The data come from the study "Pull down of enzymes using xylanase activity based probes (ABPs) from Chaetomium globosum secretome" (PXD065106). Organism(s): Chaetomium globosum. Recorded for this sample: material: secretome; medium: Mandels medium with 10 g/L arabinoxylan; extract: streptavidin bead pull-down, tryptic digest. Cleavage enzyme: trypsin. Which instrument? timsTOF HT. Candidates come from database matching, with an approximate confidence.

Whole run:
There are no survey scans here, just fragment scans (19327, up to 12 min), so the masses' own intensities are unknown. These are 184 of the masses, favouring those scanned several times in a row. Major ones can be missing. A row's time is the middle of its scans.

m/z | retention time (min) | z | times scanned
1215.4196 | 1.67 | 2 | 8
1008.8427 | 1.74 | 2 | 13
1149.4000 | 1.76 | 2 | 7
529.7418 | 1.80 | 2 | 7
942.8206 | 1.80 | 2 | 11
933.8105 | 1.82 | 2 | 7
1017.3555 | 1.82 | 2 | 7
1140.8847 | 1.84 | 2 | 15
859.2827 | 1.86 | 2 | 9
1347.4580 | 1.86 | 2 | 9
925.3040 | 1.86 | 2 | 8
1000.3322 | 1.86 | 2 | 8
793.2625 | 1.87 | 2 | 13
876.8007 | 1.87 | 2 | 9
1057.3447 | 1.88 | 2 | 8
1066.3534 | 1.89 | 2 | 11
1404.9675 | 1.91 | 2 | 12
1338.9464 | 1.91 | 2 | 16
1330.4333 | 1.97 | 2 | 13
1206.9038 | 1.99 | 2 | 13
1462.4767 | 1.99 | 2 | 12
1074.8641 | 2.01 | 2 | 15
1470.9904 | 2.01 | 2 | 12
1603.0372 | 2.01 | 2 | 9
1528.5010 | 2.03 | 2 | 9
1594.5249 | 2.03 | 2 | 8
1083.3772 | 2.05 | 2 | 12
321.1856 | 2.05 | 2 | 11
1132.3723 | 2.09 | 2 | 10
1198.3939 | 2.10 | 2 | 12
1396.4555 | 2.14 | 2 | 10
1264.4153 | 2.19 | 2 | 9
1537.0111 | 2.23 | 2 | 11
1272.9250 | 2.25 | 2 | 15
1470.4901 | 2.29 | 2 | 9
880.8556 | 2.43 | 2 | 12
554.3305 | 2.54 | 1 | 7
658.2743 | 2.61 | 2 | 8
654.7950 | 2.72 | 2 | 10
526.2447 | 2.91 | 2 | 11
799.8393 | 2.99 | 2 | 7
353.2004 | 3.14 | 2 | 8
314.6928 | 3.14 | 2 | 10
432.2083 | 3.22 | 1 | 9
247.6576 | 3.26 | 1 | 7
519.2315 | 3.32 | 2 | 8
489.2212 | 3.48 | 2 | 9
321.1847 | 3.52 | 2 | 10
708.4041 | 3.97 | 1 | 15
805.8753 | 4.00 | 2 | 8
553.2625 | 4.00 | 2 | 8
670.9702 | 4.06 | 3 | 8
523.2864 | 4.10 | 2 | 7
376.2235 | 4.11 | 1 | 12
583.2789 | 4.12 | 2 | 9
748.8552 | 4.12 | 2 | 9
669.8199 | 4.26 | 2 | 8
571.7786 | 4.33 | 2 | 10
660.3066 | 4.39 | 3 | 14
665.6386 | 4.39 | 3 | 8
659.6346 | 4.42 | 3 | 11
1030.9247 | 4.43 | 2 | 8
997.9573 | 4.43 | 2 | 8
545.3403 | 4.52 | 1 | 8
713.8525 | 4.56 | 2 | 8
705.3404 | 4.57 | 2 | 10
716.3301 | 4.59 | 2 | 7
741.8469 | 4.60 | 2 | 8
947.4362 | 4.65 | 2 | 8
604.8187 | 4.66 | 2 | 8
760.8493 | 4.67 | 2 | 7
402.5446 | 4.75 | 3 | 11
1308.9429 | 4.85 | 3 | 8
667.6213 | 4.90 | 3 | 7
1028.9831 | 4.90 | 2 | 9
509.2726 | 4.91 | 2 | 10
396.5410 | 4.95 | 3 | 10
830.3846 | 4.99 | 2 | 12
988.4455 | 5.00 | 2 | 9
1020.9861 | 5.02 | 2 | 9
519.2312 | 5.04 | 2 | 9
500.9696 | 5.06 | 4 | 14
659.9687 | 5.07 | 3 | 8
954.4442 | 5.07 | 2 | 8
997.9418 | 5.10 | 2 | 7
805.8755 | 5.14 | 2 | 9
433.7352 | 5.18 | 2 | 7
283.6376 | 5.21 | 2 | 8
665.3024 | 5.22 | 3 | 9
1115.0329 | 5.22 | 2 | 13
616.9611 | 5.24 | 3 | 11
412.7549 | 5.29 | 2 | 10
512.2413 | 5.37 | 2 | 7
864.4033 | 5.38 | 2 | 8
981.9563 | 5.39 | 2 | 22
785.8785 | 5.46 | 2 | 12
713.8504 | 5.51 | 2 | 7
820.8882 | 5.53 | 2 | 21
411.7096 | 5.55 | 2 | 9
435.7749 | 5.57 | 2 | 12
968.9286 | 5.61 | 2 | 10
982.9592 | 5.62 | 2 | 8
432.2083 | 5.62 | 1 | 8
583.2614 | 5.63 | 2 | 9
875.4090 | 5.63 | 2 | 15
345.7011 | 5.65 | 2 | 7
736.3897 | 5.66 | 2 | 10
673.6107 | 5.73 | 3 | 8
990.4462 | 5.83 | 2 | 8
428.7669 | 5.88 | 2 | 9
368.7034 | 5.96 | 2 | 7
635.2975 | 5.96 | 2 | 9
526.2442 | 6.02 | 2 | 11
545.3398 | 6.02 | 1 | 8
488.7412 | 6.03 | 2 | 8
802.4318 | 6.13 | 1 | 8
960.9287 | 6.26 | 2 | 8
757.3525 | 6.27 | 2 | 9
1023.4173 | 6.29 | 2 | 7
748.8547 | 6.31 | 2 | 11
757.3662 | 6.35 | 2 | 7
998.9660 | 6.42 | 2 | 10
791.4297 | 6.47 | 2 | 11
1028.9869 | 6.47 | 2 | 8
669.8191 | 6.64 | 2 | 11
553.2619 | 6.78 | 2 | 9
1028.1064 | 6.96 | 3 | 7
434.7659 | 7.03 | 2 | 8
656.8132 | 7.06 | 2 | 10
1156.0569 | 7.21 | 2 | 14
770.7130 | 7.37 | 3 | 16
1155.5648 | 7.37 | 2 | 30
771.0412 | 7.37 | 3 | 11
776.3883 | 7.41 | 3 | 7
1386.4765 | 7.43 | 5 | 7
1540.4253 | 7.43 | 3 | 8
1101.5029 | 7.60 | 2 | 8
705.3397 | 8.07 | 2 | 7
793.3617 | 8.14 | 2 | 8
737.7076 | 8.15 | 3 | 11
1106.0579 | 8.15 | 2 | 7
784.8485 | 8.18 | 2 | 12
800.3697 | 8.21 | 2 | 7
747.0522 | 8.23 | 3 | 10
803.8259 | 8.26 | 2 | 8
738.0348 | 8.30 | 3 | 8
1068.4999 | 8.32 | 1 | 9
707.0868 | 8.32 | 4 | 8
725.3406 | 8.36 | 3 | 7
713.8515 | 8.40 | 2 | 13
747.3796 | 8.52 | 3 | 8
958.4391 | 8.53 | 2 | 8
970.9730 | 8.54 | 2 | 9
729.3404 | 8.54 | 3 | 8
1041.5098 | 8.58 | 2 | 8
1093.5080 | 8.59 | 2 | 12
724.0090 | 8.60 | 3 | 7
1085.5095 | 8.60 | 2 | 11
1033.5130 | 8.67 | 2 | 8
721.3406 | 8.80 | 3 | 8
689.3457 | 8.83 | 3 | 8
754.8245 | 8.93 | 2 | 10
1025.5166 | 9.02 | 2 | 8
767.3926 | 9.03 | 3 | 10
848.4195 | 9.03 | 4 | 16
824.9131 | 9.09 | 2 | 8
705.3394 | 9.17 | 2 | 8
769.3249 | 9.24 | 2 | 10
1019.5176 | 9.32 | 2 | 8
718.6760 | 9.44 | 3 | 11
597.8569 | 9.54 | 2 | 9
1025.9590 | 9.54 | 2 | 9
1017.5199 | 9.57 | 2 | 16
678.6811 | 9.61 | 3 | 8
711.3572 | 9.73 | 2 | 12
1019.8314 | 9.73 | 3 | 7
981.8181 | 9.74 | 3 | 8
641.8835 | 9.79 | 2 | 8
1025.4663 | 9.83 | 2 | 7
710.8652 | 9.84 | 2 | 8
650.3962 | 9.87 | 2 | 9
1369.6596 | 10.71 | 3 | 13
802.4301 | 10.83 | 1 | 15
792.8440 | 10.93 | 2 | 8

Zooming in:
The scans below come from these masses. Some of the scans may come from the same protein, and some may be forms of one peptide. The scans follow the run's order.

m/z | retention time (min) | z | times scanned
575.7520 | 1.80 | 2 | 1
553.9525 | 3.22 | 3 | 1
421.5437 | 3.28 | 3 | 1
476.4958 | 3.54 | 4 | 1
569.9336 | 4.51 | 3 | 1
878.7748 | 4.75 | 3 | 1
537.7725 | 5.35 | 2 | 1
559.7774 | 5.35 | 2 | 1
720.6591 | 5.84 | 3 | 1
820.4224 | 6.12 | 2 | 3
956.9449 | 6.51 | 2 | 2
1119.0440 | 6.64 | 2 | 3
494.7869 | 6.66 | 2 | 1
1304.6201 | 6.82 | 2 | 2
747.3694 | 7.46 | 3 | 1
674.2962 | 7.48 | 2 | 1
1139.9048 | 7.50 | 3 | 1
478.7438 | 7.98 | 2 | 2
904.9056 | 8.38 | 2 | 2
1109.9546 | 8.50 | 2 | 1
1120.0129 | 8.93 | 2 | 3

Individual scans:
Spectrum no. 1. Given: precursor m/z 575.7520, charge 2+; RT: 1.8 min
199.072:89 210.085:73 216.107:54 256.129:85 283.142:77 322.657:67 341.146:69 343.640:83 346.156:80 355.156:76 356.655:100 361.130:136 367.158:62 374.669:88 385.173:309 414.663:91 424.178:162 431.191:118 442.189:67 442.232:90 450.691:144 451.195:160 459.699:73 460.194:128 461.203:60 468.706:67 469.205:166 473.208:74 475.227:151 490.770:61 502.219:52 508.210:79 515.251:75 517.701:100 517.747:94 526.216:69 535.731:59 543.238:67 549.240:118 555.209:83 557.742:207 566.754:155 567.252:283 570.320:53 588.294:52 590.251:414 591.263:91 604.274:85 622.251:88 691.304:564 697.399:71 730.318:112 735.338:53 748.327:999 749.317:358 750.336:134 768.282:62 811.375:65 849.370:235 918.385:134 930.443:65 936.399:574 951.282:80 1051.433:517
Labelled peaks:
| m/z | ion |
|---|---|
| 748.33 | y7 |
| 936.40 | y9 |
| 691.30 | y6 |
| 1051.43 | y10 |
| 590.25 | y5 |
| 385.17 | b4-H2O |
| 849.37 | y8 |
| 566.75 | p-H2O^2+ |
| 475.23 | y4 |
| 918.39 | y9-H2O |
| 460.19 | y9-NH3^2+ |
| 730.32 | y7-H2O |
| 517.70 | y10-NH3^2+ |
| 374.67 | y7^2+ |
| 346.16 | y6^2+ |
| 459.70 | y9-H2O^2+ |
| 526.22 | y10^2+ |
| 468.71 | y9^2+ |
| 543.24 | b6-H2O |
| 442.19 | b5-H2O |
Peptide: VDSTGTDQDGR
Chance of being right: 99%
Protein: GH16 domain-containing protein (CHGG_00648, Q2HGK6)

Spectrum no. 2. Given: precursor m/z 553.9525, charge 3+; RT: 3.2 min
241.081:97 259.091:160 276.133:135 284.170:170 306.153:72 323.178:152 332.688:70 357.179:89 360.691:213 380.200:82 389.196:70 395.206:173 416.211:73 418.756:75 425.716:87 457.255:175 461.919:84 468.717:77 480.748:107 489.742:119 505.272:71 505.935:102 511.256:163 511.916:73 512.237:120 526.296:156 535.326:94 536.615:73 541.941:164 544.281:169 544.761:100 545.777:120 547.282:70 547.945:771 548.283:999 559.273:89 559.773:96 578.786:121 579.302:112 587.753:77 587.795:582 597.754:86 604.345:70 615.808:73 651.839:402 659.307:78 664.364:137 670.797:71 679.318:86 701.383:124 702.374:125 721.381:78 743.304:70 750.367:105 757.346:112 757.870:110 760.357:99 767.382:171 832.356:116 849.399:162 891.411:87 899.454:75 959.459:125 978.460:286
Labelled peaks:
| m/z | ion |
|---|---|
| 548.28 | p-H2O^3+ 13C |
| 547.95 | p-H2O^3+ |
| 587.80 | y10^2+ |
| 651.84 | y11^2+ |
| 978.46 | y8 |
| 360.69 | y6^2+ |
| 395.21 | y3-H2O |
| 284.17 | y2 |
| 259.09 | b2 |
| 526.30 | y4 |
| 323.18 | y5-H2O^2+ |
| 664.36 | b6-H2O |
| 578.79 | y10-H2O^2+ |
| 241.08 | b2-H2O |
| 416.21 | y7-H2O^2+ |
| 332.69 | b6-H2O^2+ |
Peptide: EEVKPVEEGHLEHK
Chance of being right: 99%
Protein: Meiotic expression up-regulated protein 6 PH domain-containing protein (CHGG_01912, Q2HCZ2)

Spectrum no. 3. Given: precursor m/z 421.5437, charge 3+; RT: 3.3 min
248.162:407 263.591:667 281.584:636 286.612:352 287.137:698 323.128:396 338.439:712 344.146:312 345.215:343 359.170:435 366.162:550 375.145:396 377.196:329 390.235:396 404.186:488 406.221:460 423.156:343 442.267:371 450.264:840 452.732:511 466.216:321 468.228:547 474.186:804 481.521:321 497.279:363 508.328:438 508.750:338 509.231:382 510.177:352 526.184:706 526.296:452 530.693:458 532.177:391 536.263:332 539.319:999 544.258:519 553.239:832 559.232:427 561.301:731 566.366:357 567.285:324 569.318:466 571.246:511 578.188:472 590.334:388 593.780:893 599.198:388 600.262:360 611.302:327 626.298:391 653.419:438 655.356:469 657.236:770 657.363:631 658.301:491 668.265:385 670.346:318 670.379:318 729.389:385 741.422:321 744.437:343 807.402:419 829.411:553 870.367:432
Labelled peaks:
| m/z | ion |
|---|---|
| 450.26 | y4 |
| 553.24 | b5-H2O |
| 474.19 | b4 |
| 561.30 | y5-NH3 |
| 452.73 | y8^2+ |
| 571.25 | b5 |
| 359.17 | b3 |
| 870.37 | b8 |
| 668.27 | b6-NH3 |
| 509.23 | b9^2+ |
Peptide: SDRDPNQGFVK
Chance of being right: 95%
Protein: GH16 domain-containing protein (CHGG_00648, Q2HGK6)

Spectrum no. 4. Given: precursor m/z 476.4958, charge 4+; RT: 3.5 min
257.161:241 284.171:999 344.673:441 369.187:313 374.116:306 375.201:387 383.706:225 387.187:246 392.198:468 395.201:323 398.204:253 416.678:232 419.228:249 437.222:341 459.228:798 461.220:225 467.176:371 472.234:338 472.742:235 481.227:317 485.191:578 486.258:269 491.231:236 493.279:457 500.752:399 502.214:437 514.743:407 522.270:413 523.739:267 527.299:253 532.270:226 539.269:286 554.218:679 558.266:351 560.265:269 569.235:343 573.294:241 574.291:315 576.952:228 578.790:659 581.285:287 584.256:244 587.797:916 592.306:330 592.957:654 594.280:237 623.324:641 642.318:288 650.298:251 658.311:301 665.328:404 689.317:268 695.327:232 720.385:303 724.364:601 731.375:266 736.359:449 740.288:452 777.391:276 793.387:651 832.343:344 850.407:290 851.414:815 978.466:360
Compared with scan 2, this peptide measures about 243.12 Da heavier. Recurring here: that scan's y2, y8 and y10^2+. Moved by the same mass: scan 2's b2 to 502.21 (b4 here).
Labelled peaks:
| m/z | ion |
|---|---|
| 284.17 | y2 |
| 587.80 | y10^2+ |
| 578.79 | y10-H2O^2+ |
| 485.19 | b4-NH3 |
| 392.20 | y10^3+ |
| 502.21 | b4 |
| 978.47 | y8 |
| 472.23 | p-NH3^4+ |
| 592.31 | b10^2+ |
| 395.20 | b10^3+ |
| 481.23 | y8-NH3^2+ |
| 720.39 | y6 |
| 539.27 | y9^2+ |
| 486.26 | int. EEVK |
| 584.26 | b5-NH3 |
Peptide: KDEEVKPVEEGHLEHK
Chance of being right: 90%
Protein: Meiotic expression up-regulated protein 6 PH domain-containing protein (CHGG_01912, Q2HCZ2)

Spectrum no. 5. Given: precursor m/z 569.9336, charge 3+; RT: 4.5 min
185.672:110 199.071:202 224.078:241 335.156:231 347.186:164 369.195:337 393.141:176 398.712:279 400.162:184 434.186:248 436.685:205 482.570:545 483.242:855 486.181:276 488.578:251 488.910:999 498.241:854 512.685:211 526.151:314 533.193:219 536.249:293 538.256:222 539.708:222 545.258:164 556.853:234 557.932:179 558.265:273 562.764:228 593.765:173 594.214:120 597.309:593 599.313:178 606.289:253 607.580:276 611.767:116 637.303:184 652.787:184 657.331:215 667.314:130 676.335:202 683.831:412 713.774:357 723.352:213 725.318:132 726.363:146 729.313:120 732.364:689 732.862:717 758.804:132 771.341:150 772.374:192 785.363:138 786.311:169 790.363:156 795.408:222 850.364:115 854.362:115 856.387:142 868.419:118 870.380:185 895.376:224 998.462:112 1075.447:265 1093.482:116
Labelled peaks:
| m/z | ion |
|---|---|
| 498.24 | y4 |
| 732.86 | y12^2+ 13C |
| 732.36 | y12^2+ |
| 597.31 | y5 |
| 683.83 | y11^2+ |
| 369.20 | y3 |
| 488.58 | y12^3+ |
| 895.38 | b7-H2O |
| 795.41 | y7 |
| 723.35 | y12-H2O^2+ |
Peptide: EDPNDRWPTVEGHR
Chance of being right: 90%
Protein: Uncharacterized protein (CHGG_08614, Q2GTU0)

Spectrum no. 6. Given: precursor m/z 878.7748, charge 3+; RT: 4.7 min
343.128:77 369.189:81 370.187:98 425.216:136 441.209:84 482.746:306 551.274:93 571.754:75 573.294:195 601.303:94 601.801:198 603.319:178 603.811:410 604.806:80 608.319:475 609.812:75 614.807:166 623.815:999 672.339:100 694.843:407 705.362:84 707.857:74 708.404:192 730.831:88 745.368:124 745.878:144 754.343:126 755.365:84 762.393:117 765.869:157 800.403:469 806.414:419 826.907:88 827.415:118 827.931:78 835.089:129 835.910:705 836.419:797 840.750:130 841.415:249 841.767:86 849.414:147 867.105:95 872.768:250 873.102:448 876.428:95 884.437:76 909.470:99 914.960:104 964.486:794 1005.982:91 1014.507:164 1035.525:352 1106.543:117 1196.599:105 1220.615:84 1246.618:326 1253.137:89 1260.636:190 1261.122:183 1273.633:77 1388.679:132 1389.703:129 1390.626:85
Labelled peaks:
| m/z | ion |
|---|---|
| 623.82 | b12^2+ |
| 836.42 | b17^2+ 13C |
| 964.49 | y9 |
| 835.91 | b17^2+ |
| 608.32 | b6 |
| 800.40 | b16^2+ |
| 873.10 | p-NH3^3+ |
| 806.41 | b8 |
| 694.84 | y14^2+ |
| 1035.53 | y10 |
| 1246.62 | b12 |
| 482.75 | y9^2+ |
| 872.77 | p-H2O^3+ |
| 601.80 | y12-H2O^2+ |
| 573.29 | b11^2+ |
| 614.81 | b12-H2O^2+ |
| 1014.51 | b10-NH3 |
| 849.41 | y8-H2O |
| 425.22 | y8-H2O^2+ |
| 1388.68 | y14 |
| 754.34 | y7 |
| 745.37 | y15^2+ |
| 827.42 | b17-NH3^2+ |
| 1106.54 | y11 |
| 914.96 | y18^2+ |
| 672.34 | b13^2+ |
| 826.91 | b17-H2O^2+ |
| 441.21 | int. TPQN |
| 705.36 | b7 |
| 1220.62 | y12 |
| 369.19 | b3 |
| 1273.63 | y13-H2O |
| 884.44 | b18^2+ |
| 707.86 | b14^2+ |
Peptide: RPDPAAPTPQNTPANAAPISSHAQQP
Chance of being right: 99%
Protein: Nucleosome assembly protein (CHGG_07789, Q2GW65)

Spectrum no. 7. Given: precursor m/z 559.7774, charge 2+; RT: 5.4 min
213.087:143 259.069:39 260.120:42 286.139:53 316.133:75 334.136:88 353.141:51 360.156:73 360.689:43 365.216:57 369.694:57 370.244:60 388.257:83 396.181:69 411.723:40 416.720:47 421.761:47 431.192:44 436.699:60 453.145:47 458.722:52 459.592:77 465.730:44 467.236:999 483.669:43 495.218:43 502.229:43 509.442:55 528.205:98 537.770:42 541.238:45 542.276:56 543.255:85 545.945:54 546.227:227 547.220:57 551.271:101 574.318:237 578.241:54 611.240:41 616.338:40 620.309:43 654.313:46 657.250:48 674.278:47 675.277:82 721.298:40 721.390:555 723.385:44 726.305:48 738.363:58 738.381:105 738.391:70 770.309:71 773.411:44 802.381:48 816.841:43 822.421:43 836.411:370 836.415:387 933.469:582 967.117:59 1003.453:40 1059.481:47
Labelled peaks:
| m/z | ion |
|---|---|
| 467.24 | y8^2+ |
| 933.47 | y8 |
| 721.39 | y6 |
| 836.42 | y7 |
| 574.32 | y5 |
| 213.09 | int. PD |
| 551.27 | p-NH3^2+ |
| 528.21 | b5-NH3 |
| 388.26 | y3 |
| 360.16 | int. PDF |
| 370.24 | y3-H2O |
| 458.72 | y8-NH3^2+ |
| 674.28 | int. PDFADQ |
| 431.19 | int. PDFA |
Peptide: ANPDFADQIK
Chance of being right: 90%
Protein: Uncharacterized protein (CHGG_08614, Q2GTU0)

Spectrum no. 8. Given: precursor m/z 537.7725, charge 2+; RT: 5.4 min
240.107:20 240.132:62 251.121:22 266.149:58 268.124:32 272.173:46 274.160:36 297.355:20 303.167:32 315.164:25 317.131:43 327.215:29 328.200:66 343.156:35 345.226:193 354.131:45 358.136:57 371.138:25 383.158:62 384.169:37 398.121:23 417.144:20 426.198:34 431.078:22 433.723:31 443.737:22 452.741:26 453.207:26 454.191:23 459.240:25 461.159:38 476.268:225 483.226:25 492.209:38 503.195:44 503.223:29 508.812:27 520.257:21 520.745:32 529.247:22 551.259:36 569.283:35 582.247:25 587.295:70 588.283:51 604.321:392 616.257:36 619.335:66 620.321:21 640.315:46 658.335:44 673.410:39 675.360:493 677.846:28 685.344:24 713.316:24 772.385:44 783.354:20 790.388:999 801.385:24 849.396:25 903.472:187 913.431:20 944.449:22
Labelled peaks:
| m/z | ion |
|---|---|
| 790.39 | y7 |
| 675.36 | y6 |
| 604.32 | y5 |
| 476.27 | y4 |
| 345.23 | y3 |
| 903.47 | y8 |
| 587.30 | y5-NH3 |
| 328.20 | y3-NH3 |
| 383.16 | b4-NH3 |
| 658.34 | y6-NH3 |
| 772.39 | y7-H2O |
| 268.12 | b3-NH3 |
| 327.22 | y3-H2O |
| 453.21 | b5-H2O |
| 582.25 | b6-NH3 |
| 459.24 | y4-NH3 |
| 454.19 | b5-NH3 |
Peptide: GNIDAQMGLR
Chance of being right: 99%
Protein: Uncharacterized protein (CHGG_08614, Q2GTU0)

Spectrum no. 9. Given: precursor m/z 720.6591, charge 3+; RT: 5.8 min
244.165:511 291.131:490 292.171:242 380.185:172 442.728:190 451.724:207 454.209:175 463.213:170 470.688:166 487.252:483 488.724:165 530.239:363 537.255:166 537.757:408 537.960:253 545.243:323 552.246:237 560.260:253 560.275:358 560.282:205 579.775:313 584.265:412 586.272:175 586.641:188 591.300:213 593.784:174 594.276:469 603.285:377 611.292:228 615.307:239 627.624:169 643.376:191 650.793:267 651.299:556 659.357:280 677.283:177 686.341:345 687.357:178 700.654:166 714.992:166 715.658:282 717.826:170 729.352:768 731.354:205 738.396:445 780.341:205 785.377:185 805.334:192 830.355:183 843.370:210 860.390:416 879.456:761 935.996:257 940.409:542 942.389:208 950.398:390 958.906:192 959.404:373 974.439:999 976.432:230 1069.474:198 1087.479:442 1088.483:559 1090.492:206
Labelled peaks:
| m/z | ion |
|---|---|
| 974.44 | y8 |
| 729.35 | y6 |
| 1088.48 | b9 13C |
| 940.41 | b8 |
| 244.17 | y2 |
| 487.25 | y4 |
| 1087.48 | b9 |
| 860.39 | y7 |
| 584.27 | b4 |
| 950.40 | b16-NH3^2+ |
| 959.40 | b16^2+ 13C |
| 650.79 | b11^2+ |
| 292.17 | b2 |
| 615.31 | y5 |
| 843.37 | y7-NH3 |
| 780.34 | y14-NH3^2+ |
| 1069.47 | b9-H2O |
| 958.91 | b16^2+ |
| 593.78 | b10^2+ |
| 537.26 | y9^2+ |
| 714.99 | p-NH3^3+ |
Peptide: YKEYPDGSFVNMNQQDPK
Chance of being right: 99%
Protein: Uncharacterized protein (CHGG_10130, Q2GPH4)

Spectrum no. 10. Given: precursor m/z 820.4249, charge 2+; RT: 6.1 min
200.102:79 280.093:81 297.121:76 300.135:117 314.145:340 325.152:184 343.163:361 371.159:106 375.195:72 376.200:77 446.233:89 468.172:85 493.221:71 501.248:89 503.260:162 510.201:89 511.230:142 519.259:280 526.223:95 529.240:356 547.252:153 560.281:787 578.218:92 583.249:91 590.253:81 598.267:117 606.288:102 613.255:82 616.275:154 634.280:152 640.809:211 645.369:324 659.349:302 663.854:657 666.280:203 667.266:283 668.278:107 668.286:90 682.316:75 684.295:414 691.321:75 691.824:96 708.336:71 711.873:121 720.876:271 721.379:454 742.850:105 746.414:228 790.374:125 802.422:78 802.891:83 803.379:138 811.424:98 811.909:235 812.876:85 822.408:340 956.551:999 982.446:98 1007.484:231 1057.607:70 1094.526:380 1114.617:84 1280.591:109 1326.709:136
Labelled peaks:
| m/z | ion |
|---|---|
| 956.55 | y10 |
| 663.85 | y14^2+ |
| 721.38 | y15^2+ 13C |
| 684.30 | b7 |
| 314.15 | b3 |
| 645.37 | y7 |
| 667.27 | b7-NH3 |
| 720.88 | y15^2+ |
| 811.91 | p-NH3^2+ |
| 746.41 | y8 |
| 666.28 | b7-H2O |
| 1326.71 | y14 |
| 711.87 | y15-H2O^2+ |
| 371.16 | int. PDGT |
| 811.42 | p-H2O^2+ |
| 526.22 | b5 |
| 583.25 | b6 |
| 1114.62 | y12 |
| 200.10 | b2 |
| 297.12 | b3-NH3 |
| 1057.61 | y11 |
Peptide: AQNPDGTPLTGGSGVLR
Chance of being right: 90%
Protein: Uncharacterized protein (CHGG_08614, Q2GTU0)

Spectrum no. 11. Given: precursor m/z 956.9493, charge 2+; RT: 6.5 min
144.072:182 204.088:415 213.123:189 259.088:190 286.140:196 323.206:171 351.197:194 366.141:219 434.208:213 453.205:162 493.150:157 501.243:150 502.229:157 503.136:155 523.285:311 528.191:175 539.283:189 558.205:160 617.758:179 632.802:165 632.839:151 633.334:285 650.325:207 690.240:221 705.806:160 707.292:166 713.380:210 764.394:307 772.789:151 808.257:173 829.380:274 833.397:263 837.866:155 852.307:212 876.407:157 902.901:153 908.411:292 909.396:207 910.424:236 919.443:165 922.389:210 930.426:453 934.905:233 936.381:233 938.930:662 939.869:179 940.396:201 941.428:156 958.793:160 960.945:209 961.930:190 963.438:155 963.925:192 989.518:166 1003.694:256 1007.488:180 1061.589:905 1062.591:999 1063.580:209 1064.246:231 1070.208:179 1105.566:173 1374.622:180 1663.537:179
Labelled peaks: -
Peptide: not identified

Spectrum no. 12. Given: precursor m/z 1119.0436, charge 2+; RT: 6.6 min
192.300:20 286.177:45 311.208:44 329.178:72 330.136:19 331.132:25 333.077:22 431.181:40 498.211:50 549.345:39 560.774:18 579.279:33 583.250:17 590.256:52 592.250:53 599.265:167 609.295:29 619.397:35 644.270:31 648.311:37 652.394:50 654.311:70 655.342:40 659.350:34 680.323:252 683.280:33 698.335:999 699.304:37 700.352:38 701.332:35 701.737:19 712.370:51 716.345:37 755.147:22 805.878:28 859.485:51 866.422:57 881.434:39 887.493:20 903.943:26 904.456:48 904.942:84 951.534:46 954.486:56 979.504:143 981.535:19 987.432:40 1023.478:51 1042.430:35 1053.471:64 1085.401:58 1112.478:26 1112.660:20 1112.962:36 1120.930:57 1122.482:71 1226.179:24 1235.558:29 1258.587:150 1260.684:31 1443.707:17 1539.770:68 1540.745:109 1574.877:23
Labelled peaks:
| m/z | ion |
|---|---|
| 698.34 | b7 |
| 680.32 | b7-H2O |
| 599.27 | b6 |
| 1258.59 | y12 |
| 979.50 | b10 |
| 329.18 | y3-H2O |
| 1539.77 | y15 |
| 866.42 | b9 |
| 954.49 | y19^2+ |
| 431.18 | b4 |
| 648.31 | y6 |
| 903.94 | y18^2+ |
Peptide: AEETPAVPALPPTEGETEAEAK
Chance of being right: 90%
Protein: Meiotic expression up-regulated protein 6 PH domain-containing protein (CHGG_01912, Q2HCZ2)

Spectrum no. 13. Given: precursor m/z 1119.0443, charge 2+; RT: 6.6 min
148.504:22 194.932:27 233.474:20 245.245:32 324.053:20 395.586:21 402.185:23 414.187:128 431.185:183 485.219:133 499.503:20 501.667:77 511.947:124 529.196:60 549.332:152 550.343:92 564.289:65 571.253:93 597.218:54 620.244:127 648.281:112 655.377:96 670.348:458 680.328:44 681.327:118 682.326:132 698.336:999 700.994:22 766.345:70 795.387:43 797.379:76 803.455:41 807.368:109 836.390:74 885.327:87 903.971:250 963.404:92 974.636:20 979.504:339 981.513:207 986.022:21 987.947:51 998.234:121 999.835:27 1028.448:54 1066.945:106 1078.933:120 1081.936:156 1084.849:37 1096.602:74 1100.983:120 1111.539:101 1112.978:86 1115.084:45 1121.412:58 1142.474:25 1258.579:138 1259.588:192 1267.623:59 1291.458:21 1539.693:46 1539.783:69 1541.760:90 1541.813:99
Same precursor as scan 12 and at about the same time. The peaks in common include scan 12's b4, b7, b10, y12 and y15.
Labelled peaks:
| m/z | ion |
|---|---|
| 698.34 | b7 |
| 979.50 | b10 |
| 903.97 | y18^2+ |
| 1259.59 | y12 13C |
| 431.19 | b4 |
| 1258.58 | y12 |
| 1539.78 | y15 |
| 680.33 | b7-H2O |
| 795.39 | b8 |
Peptide: AEETPAVPALPPTEGETEAEAK
Chance of being right: 60%
Other possibilities: something else (40%)
Protein: Meiotic expression up-regulated protein 6 PH domain-containing protein (CHGG_01912, Q2HCZ2), if the peptide is right

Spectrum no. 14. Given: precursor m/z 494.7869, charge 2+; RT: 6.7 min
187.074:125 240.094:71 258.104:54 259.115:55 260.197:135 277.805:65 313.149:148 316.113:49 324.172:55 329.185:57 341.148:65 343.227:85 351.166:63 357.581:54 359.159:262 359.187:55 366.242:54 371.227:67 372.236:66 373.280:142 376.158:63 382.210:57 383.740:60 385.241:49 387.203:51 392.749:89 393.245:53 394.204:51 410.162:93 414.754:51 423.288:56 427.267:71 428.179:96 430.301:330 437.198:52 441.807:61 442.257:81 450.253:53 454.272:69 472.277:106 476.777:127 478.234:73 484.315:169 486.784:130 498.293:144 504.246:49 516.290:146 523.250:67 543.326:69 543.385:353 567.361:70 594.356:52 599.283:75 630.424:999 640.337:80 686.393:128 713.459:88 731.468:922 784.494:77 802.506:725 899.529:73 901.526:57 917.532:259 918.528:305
Labelled peaks:
| m/z | ion |
|---|---|
| 630.42 | y6 |
| 731.47 | y7 |
| 802.51 | y8 |
| 543.39 | y5 |
| 430.30 | y4 |
| 359.16 | b4 |
| 917.53 | y9 |
| 373.28 | y3 |
| 260.20 | y2 |
| 187.07 | b2 |
| 428.18 | b5-H2O |
| 392.75 | y8-H2O^2+ |
| 713.46 | y7-H2O |
| 784.49 | y8-H2O |
| 899.53 | y9-H2O |
| 240.09 | b3-H2O |
| 371.23 | int. SLGL |
| 341.15 | b4-H2O |
| 258.10 | b3 |
| 366.24 | y7^2+ |
| 393.25 | y8-NH3^2+ |
Peptide: ADATSLGLIK
Chance of being right: 99%
Protein: GH16 domain-containing protein (CHGG_00648, Q2HGK6)

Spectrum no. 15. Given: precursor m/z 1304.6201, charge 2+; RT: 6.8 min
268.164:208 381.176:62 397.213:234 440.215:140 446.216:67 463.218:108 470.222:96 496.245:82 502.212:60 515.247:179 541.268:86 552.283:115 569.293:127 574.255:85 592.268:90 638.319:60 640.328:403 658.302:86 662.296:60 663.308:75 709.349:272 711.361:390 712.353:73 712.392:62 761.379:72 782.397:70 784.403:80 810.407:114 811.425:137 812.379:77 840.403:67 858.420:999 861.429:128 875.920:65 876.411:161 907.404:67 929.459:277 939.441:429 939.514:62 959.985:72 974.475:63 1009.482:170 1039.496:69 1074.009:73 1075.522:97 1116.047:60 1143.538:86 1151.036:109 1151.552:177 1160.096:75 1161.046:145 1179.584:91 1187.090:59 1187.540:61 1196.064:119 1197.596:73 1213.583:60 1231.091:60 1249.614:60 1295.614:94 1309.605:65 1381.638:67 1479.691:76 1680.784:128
Labelled peaks:
| m/z | ion |
|---|---|
| 858.42 | y9 |
| 939.44 | b10 |
| 929.46 | y10 |
| 709.35 | b8 |
| 268.16 | int. APV |
| 440.22 | b5 |
| 569.29 | int. PVAETA |
| 810.41 | b9 |
| 1295.61 | p-H2O^2+ |
| 1479.69 | b16 |
| 761.38 | y8 |
| 840.40 | y9-H2O |
| 662.30 | y7 |
| 638.32 | b7 |
| 1249.61 | b14 |
Peptide: APAAEPTATEPAAATEEAAPVAETAAAE
Chance of being right: 90%
Protein: Meiotic expression up-regulated protein 6 PH domain-containing protein (CHGG_01912, Q2HCZ2)

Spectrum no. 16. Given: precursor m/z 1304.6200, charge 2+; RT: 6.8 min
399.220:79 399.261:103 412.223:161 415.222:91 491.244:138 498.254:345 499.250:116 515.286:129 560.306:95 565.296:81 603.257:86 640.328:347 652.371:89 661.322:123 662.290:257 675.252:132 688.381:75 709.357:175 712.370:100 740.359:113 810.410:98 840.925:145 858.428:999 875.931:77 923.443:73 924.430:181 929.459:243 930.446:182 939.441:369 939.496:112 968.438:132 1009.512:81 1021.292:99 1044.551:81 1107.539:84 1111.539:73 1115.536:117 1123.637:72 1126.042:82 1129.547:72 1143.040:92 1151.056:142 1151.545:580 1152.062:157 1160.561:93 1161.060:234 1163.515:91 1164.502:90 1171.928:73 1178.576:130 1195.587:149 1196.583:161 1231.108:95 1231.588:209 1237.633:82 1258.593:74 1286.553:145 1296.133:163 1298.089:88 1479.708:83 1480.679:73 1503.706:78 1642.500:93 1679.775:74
Same precursor as scan 15 and at about the same time. Shared peaks include that scan's b8, b9, b10, b16, y9 and y10.
Labelled peaks:
| m/z | ion |
|---|---|
| 858.43 | y9 |
| 939.44 | b10 |
| 929.46 | y10 |
| 1231.59 | b14-H2O |
| 709.36 | b8 |
| 1296.13 | p-NH3^2+ |
| 412.22 | int. PAAAT |
| 1178.58 | b13 |
| 810.41 | b9 |
| 1160.56 | b13-H2O |
| 1107.54 | b12 |
| 1479.71 | b16 |
| 1258.59 | y13 |
| 1679.78 | b18 |
| 1111.54 | y12-H2O |
| 1129.55 | y12 |
Peptide: APAAEPTATEPAAATEEAAPVAETAAAE
Chance of being right: 90%
Protein: Meiotic expression up-regulated protein 6 PH domain-containing protein (CHGG_01912, Q2HCZ2)

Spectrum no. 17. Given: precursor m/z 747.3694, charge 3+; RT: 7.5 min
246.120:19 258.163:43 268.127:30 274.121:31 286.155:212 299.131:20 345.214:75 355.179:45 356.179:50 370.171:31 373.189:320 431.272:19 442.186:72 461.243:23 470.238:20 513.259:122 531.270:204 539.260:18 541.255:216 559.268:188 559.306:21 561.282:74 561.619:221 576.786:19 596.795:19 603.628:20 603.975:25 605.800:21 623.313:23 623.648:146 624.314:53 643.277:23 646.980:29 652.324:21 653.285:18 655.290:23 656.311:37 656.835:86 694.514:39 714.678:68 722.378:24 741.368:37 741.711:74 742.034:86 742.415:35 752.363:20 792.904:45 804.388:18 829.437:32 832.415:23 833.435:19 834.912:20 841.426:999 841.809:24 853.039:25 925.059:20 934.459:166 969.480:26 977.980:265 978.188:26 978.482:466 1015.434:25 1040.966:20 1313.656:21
Labelled peaks:
| m/z | ion |
|---|---|
| 841.43 | y18^2+ |
| 978.48 | y20^2+ 13C |
| 373.19 | b3 |
| 977.98 | y20^2+ |
| 541.26 | b4-H2O |
| 286.16 | b2 |
| 531.27 | a4 |
| 559.27 | b4 |
| 934.46 | y19^2+ |
| 656.84 | y13^2+ |
| 345.21 | y3 |
| 355.18 | b3-H2O |
| 792.90 | y17^2+ |
| 258.16 | a2 |
| 741.37 | p-H2O^3+ |
| 656.31 | b5 |
| 742.42 | y7 |
| 829.44 | y8 |
| 370.17 | int. PSGGA |
| 274.12 | int. WS |
| 969.48 | y20-NH3^2+ |
| 623.31 | y19^3+ |
| 832.42 | y18-H2O^2+ |
| 652.32 | y20^3+ |
Peptide: VWSWPSGGAPADVTSGKPDPTK
Chance of being right: 90%
Protein: GH16 domain-containing protein (CHGG_00648, Q2HGK6)

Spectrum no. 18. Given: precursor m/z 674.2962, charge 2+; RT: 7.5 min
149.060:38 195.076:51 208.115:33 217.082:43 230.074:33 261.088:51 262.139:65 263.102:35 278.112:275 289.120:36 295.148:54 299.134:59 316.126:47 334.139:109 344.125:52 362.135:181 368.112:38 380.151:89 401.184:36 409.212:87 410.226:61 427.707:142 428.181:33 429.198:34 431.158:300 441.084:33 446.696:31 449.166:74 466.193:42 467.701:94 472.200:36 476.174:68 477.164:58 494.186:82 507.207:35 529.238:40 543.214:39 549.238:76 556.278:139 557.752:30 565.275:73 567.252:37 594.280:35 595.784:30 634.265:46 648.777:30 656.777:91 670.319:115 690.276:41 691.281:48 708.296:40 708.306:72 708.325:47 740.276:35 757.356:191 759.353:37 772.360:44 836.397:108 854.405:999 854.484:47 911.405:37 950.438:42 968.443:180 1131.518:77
Labelled peaks:
| m/z | ion |
|---|---|
| 854.41 | y7 |
| 278.11 | int. YN |
| 757.36 | y6 |
| 362.14 | b3-H2O |
| 968.44 | y8 |
| 427.71 | y7^2+ |
| 556.28 | y4 |
| 670.32 | y5 |
| 836.40 | y7-H2O |
| 380.15 | b3 |
| 409.21 | y3 |
| 494.19 | b4 |
| 1131.52 | y9 |
| 476.17 | b4-H2O |
| 262.14 | y2 |
| 299.13 | int. NPS |
| 477.16 | b4-NH3 |
| 217.08 | b2 |
| 950.44 | y8-H2O |
| 466.19 | a4 |
| 708.30 | int. PSNFFD |
| 263.10 | int. FD |
| 557.75 | y9-NH3^2+ |
Peptide: ESYNPSNFFDK
Chance of being right: 99%
Protein: GH16 domain-containing protein (CHGG_00648, Q2HGK6)

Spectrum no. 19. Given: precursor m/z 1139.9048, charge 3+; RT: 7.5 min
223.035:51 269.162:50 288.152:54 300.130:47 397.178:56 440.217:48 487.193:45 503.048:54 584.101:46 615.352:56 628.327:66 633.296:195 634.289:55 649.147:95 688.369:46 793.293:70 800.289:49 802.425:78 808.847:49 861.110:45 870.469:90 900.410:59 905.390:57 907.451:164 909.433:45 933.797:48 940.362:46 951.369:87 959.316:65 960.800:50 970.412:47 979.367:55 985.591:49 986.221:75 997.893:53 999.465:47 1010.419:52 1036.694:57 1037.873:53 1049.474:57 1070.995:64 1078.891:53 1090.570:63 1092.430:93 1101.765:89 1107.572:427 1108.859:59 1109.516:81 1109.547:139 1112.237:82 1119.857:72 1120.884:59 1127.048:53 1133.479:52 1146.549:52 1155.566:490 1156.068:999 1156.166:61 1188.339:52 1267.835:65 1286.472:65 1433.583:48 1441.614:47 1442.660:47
Labelled peaks: -
Peptide: no confident match

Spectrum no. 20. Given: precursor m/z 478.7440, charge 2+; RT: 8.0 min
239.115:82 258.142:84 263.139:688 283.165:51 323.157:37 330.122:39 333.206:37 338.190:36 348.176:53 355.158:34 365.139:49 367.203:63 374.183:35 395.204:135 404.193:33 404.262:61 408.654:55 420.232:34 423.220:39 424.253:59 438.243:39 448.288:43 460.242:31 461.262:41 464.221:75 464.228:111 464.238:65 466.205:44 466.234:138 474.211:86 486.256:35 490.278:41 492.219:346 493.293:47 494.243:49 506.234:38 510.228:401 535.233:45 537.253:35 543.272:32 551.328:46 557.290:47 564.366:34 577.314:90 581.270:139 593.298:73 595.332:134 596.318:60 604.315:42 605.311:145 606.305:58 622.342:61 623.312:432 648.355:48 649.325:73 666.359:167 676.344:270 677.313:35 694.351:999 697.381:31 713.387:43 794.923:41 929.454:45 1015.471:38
Labelled peaks:
| m/z | ion |
|---|---|
| 694.35 | b7 |
| 263.14 | y2 |
| 623.31 | b6 |
| 510.23 | b5 |
| 492.22 | b5-H2O |
| 676.34 | b7-H2O |
| 666.36 | a7 |
| 605.31 | b6-H2O |
| 395.20 | b4 |
| 239.12 | b2 |
Peptide: HTGVDIAPF
Chance of being right: 98%
Protein: Uncharacterized protein (CHGG_10130, Q2GPH4)

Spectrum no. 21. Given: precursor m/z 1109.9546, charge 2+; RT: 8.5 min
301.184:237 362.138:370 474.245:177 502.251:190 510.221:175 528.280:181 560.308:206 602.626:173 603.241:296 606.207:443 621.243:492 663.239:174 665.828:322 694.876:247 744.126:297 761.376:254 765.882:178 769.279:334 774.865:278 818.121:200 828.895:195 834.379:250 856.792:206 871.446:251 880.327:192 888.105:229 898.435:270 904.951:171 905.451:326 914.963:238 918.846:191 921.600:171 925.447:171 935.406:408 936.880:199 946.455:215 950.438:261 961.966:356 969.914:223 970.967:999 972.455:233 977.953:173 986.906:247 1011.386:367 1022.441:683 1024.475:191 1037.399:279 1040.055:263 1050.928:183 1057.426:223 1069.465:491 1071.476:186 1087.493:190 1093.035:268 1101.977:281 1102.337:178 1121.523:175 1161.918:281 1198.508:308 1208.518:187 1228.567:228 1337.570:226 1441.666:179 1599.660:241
Labelled peaks:
| m/z | ion |
|---|---|
| 1022.44 | y9 |
| 621.24 | y5 |
| 606.21 | b5 |
| 935.41 | y8 |
| 362.14 | b3 |
| 1011.39 | b8 |
| 769.28 | b6 |
| 603.24 | y5-H2O |
| 1337.57 | y11 |
| 1208.52 | y10 |
Peptide: DVM(+15.99)DEYLEWSTNVDSEDR
Chance of being right: 90%
Protein: Uncharacterized protein (CHGG_08614, Q2GTU0)

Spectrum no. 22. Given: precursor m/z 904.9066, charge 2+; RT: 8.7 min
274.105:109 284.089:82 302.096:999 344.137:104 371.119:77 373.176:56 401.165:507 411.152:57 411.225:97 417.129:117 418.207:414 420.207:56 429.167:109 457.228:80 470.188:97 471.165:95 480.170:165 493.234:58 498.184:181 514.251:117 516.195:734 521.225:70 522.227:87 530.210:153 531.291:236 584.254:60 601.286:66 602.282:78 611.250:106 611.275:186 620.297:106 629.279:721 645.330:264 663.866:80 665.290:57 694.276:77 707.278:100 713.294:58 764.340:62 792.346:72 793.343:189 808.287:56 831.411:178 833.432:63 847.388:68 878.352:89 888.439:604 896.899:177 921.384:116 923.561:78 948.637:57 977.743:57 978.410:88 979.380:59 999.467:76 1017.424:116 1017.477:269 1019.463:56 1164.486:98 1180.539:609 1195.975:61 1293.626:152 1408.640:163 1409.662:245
Labelled peaks:
| m/z | ion |
|---|---|
| 302.10 | b3 |
| 516.20 | b5 |
| 629.28 | b6 |
| 1180.54 | y9 |
| 888.44 | y7 |
| 401.17 | b4 |
| 418.21 | y3 |
| 1017.48 | y8 |
| 645.33 | y5 |
| 531.29 | y4 |
| 611.28 | b6-H2O |
| 498.18 | b5-H2O |
| 831.41 | y6 |
| 1408.64 | y11 |
| 1293.63 | y10 |
| 921.38 | b8 |
| 274.11 | a3 |
| 1164.49 | b10 |
| 978.41 | b9 |
| 284.09 | b3-H2O |
| 457.23 | int. EVDI |
| 999.47 | y8-H2O |
| 792.35 | b7 |
| 521.23 | int. DIYE |
| 847.39 | y14^2+ |
| 601.29 | a6 |
Peptide: DGEVDIYEGWNLNER
Chance of being right: 99%
Protein: GH16 domain-containing protein (CHGG_00648, Q2HGK6)

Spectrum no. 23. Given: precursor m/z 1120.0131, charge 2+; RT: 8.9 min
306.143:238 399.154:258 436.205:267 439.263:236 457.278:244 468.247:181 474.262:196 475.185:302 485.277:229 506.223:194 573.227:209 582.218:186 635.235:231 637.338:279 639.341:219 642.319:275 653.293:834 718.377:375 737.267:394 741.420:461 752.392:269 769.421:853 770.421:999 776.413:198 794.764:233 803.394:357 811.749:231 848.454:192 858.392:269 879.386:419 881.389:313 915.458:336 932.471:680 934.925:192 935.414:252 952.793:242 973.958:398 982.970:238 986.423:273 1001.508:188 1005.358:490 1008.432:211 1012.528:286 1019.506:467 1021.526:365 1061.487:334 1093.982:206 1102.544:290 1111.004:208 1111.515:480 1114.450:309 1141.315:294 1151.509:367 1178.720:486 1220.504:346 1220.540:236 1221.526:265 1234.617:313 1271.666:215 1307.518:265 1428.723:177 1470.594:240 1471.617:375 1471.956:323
Labelled peaks:
| m/z | ion |
|---|---|
| 769.42 | b8 |
| 653.29 | y5 |
| 932.47 | b9 |
| 1111.52 | p-NH3^2+ |
| 1019.51 | b10 |
| 741.42 | a8 |
| 879.39 | y7 |
| 1220.50 | y10 |
| 915.46 | b9-NH3 |
| 752.39 | b8-NH3 |
| 1307.52 | y11 |
| 457.28 | a5 |
| 1470.59 | y12 |
| 485.28 | b5 |
| 1008.43 | y8 |
| 1111.00 | p-H2O^2+ |
| 506.22 | y4 |
| 1001.51 | b10-H2O |
| 468.25 | b5-NH3 |
Peptide: NSGLLGNIYSPDEPEFSDER
Chance of being right: 90%
Protein: alpha-galactosidase (CHGG_09819, Q2GQD5)

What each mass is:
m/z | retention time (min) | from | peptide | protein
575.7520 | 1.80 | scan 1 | VDSTGTDQDGR | GH16 domain-containing protein (Q2HGK6)
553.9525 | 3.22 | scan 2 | EEVKPVEEGHLEHK | Meiotic expression up-regulated protein 6 PH domain-containing protein (Q2HCZ2)
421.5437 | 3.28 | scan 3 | SDRDPNQGFVK | GH16 domain-containing protein (Q2HGK6)
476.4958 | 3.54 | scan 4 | KDEEVKPVEEGHLEHK | Meiotic expression up-regulated protein 6 PH domain-containing protein (Q2HCZ2)
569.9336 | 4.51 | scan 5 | EDPNDRWPTVEGHR | Uncharacterized protein (Q2GTU0)
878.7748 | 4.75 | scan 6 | RPDPAAPTPQNTPANAAPISSHAQQP | Nucleosome assembly protein (Q2GW65)
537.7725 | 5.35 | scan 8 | GNIDAQMGLR | Uncharacterized protein (Q2GTU0)
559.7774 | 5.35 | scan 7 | ANPDFADQIK | Uncharacterized protein (Q2GTU0)
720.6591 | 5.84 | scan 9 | YKEYPDGSFVNMNQQDPK | Uncharacterized protein (Q2GPH4)
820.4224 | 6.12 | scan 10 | AQNPDGTPLTGGSGVLR | Uncharacterized protein (Q2GTU0)
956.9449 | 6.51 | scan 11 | unknown | -
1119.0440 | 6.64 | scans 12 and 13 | AEETPAVPALPPTEGETEAEAK | Meiotic expression up-regulated protein 6 PH domain-containing protein (Q2HCZ2)
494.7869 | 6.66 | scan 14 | ADATSLGLIK | GH16 domain-containing protein (Q2HGK6)
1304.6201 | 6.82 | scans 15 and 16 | APAAEPTATEPAAATEEAAPVAETAAAE | Meiotic expression up-regulated protein 6 PH domain-containing protein (Q2HCZ2)
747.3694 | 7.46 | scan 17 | VWSWPSGGAPADVTSGKPDPTK | GH16 domain-containing protein (Q2HGK6)
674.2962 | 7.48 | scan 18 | ESYNPSNFFDK | GH16 domain-containing protein (Q2HGK6)
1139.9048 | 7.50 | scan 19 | unknown | -
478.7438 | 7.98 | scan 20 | HTGVDIAPF | Uncharacterized protein (Q2GPH4)
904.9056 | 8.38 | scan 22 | DGEVDIYEGWNLNER | GH16 domain-containing protein (Q2HGK6)
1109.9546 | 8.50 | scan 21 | DVM(+15.99)DEYLEWSTNVDSEDR | Uncharacterized protein (Q2GTU0)
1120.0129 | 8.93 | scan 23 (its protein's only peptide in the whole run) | NSGLLGNIYSPDEPEFSDER | alpha-galactosidase (Q2GQD5) (rests on one peptide)

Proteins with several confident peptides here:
- Scans 1, 3, 14, 17, 18 and 22: 6 peptides of GH16 domain-containing protein (CHGG_00648, Q2HGK6). These scans cover residues 29-39, 44-54, 59-68, 78-88, 132-146 and 219-240 of its 705 residues.
- Scans 2, 4, 12, 15 and 16: 4 peptides of Meiotic expression up-regulated protein 6 PH domain-containing protein (CHGG_01912, Q2HCZ2). These scans cover residues 95-110, 261-288 and 547-568 of its 612 residues. Scan 13 may belong here too.
- Scans 5, 7, 8, 10 and 21: 5 peptides of Uncharacterized protein (CHGG_08614, Q2GTU0). These scans cover residues 48-64, 99-130, 162-171 and 322-331 of its 433 residues.
- Scans 9 and 20: 2 peptides of Uncharacterized protein (CHGG_10130, Q2GPH4). These scans cover residues 111-128 and 196-204 of its 213 residues.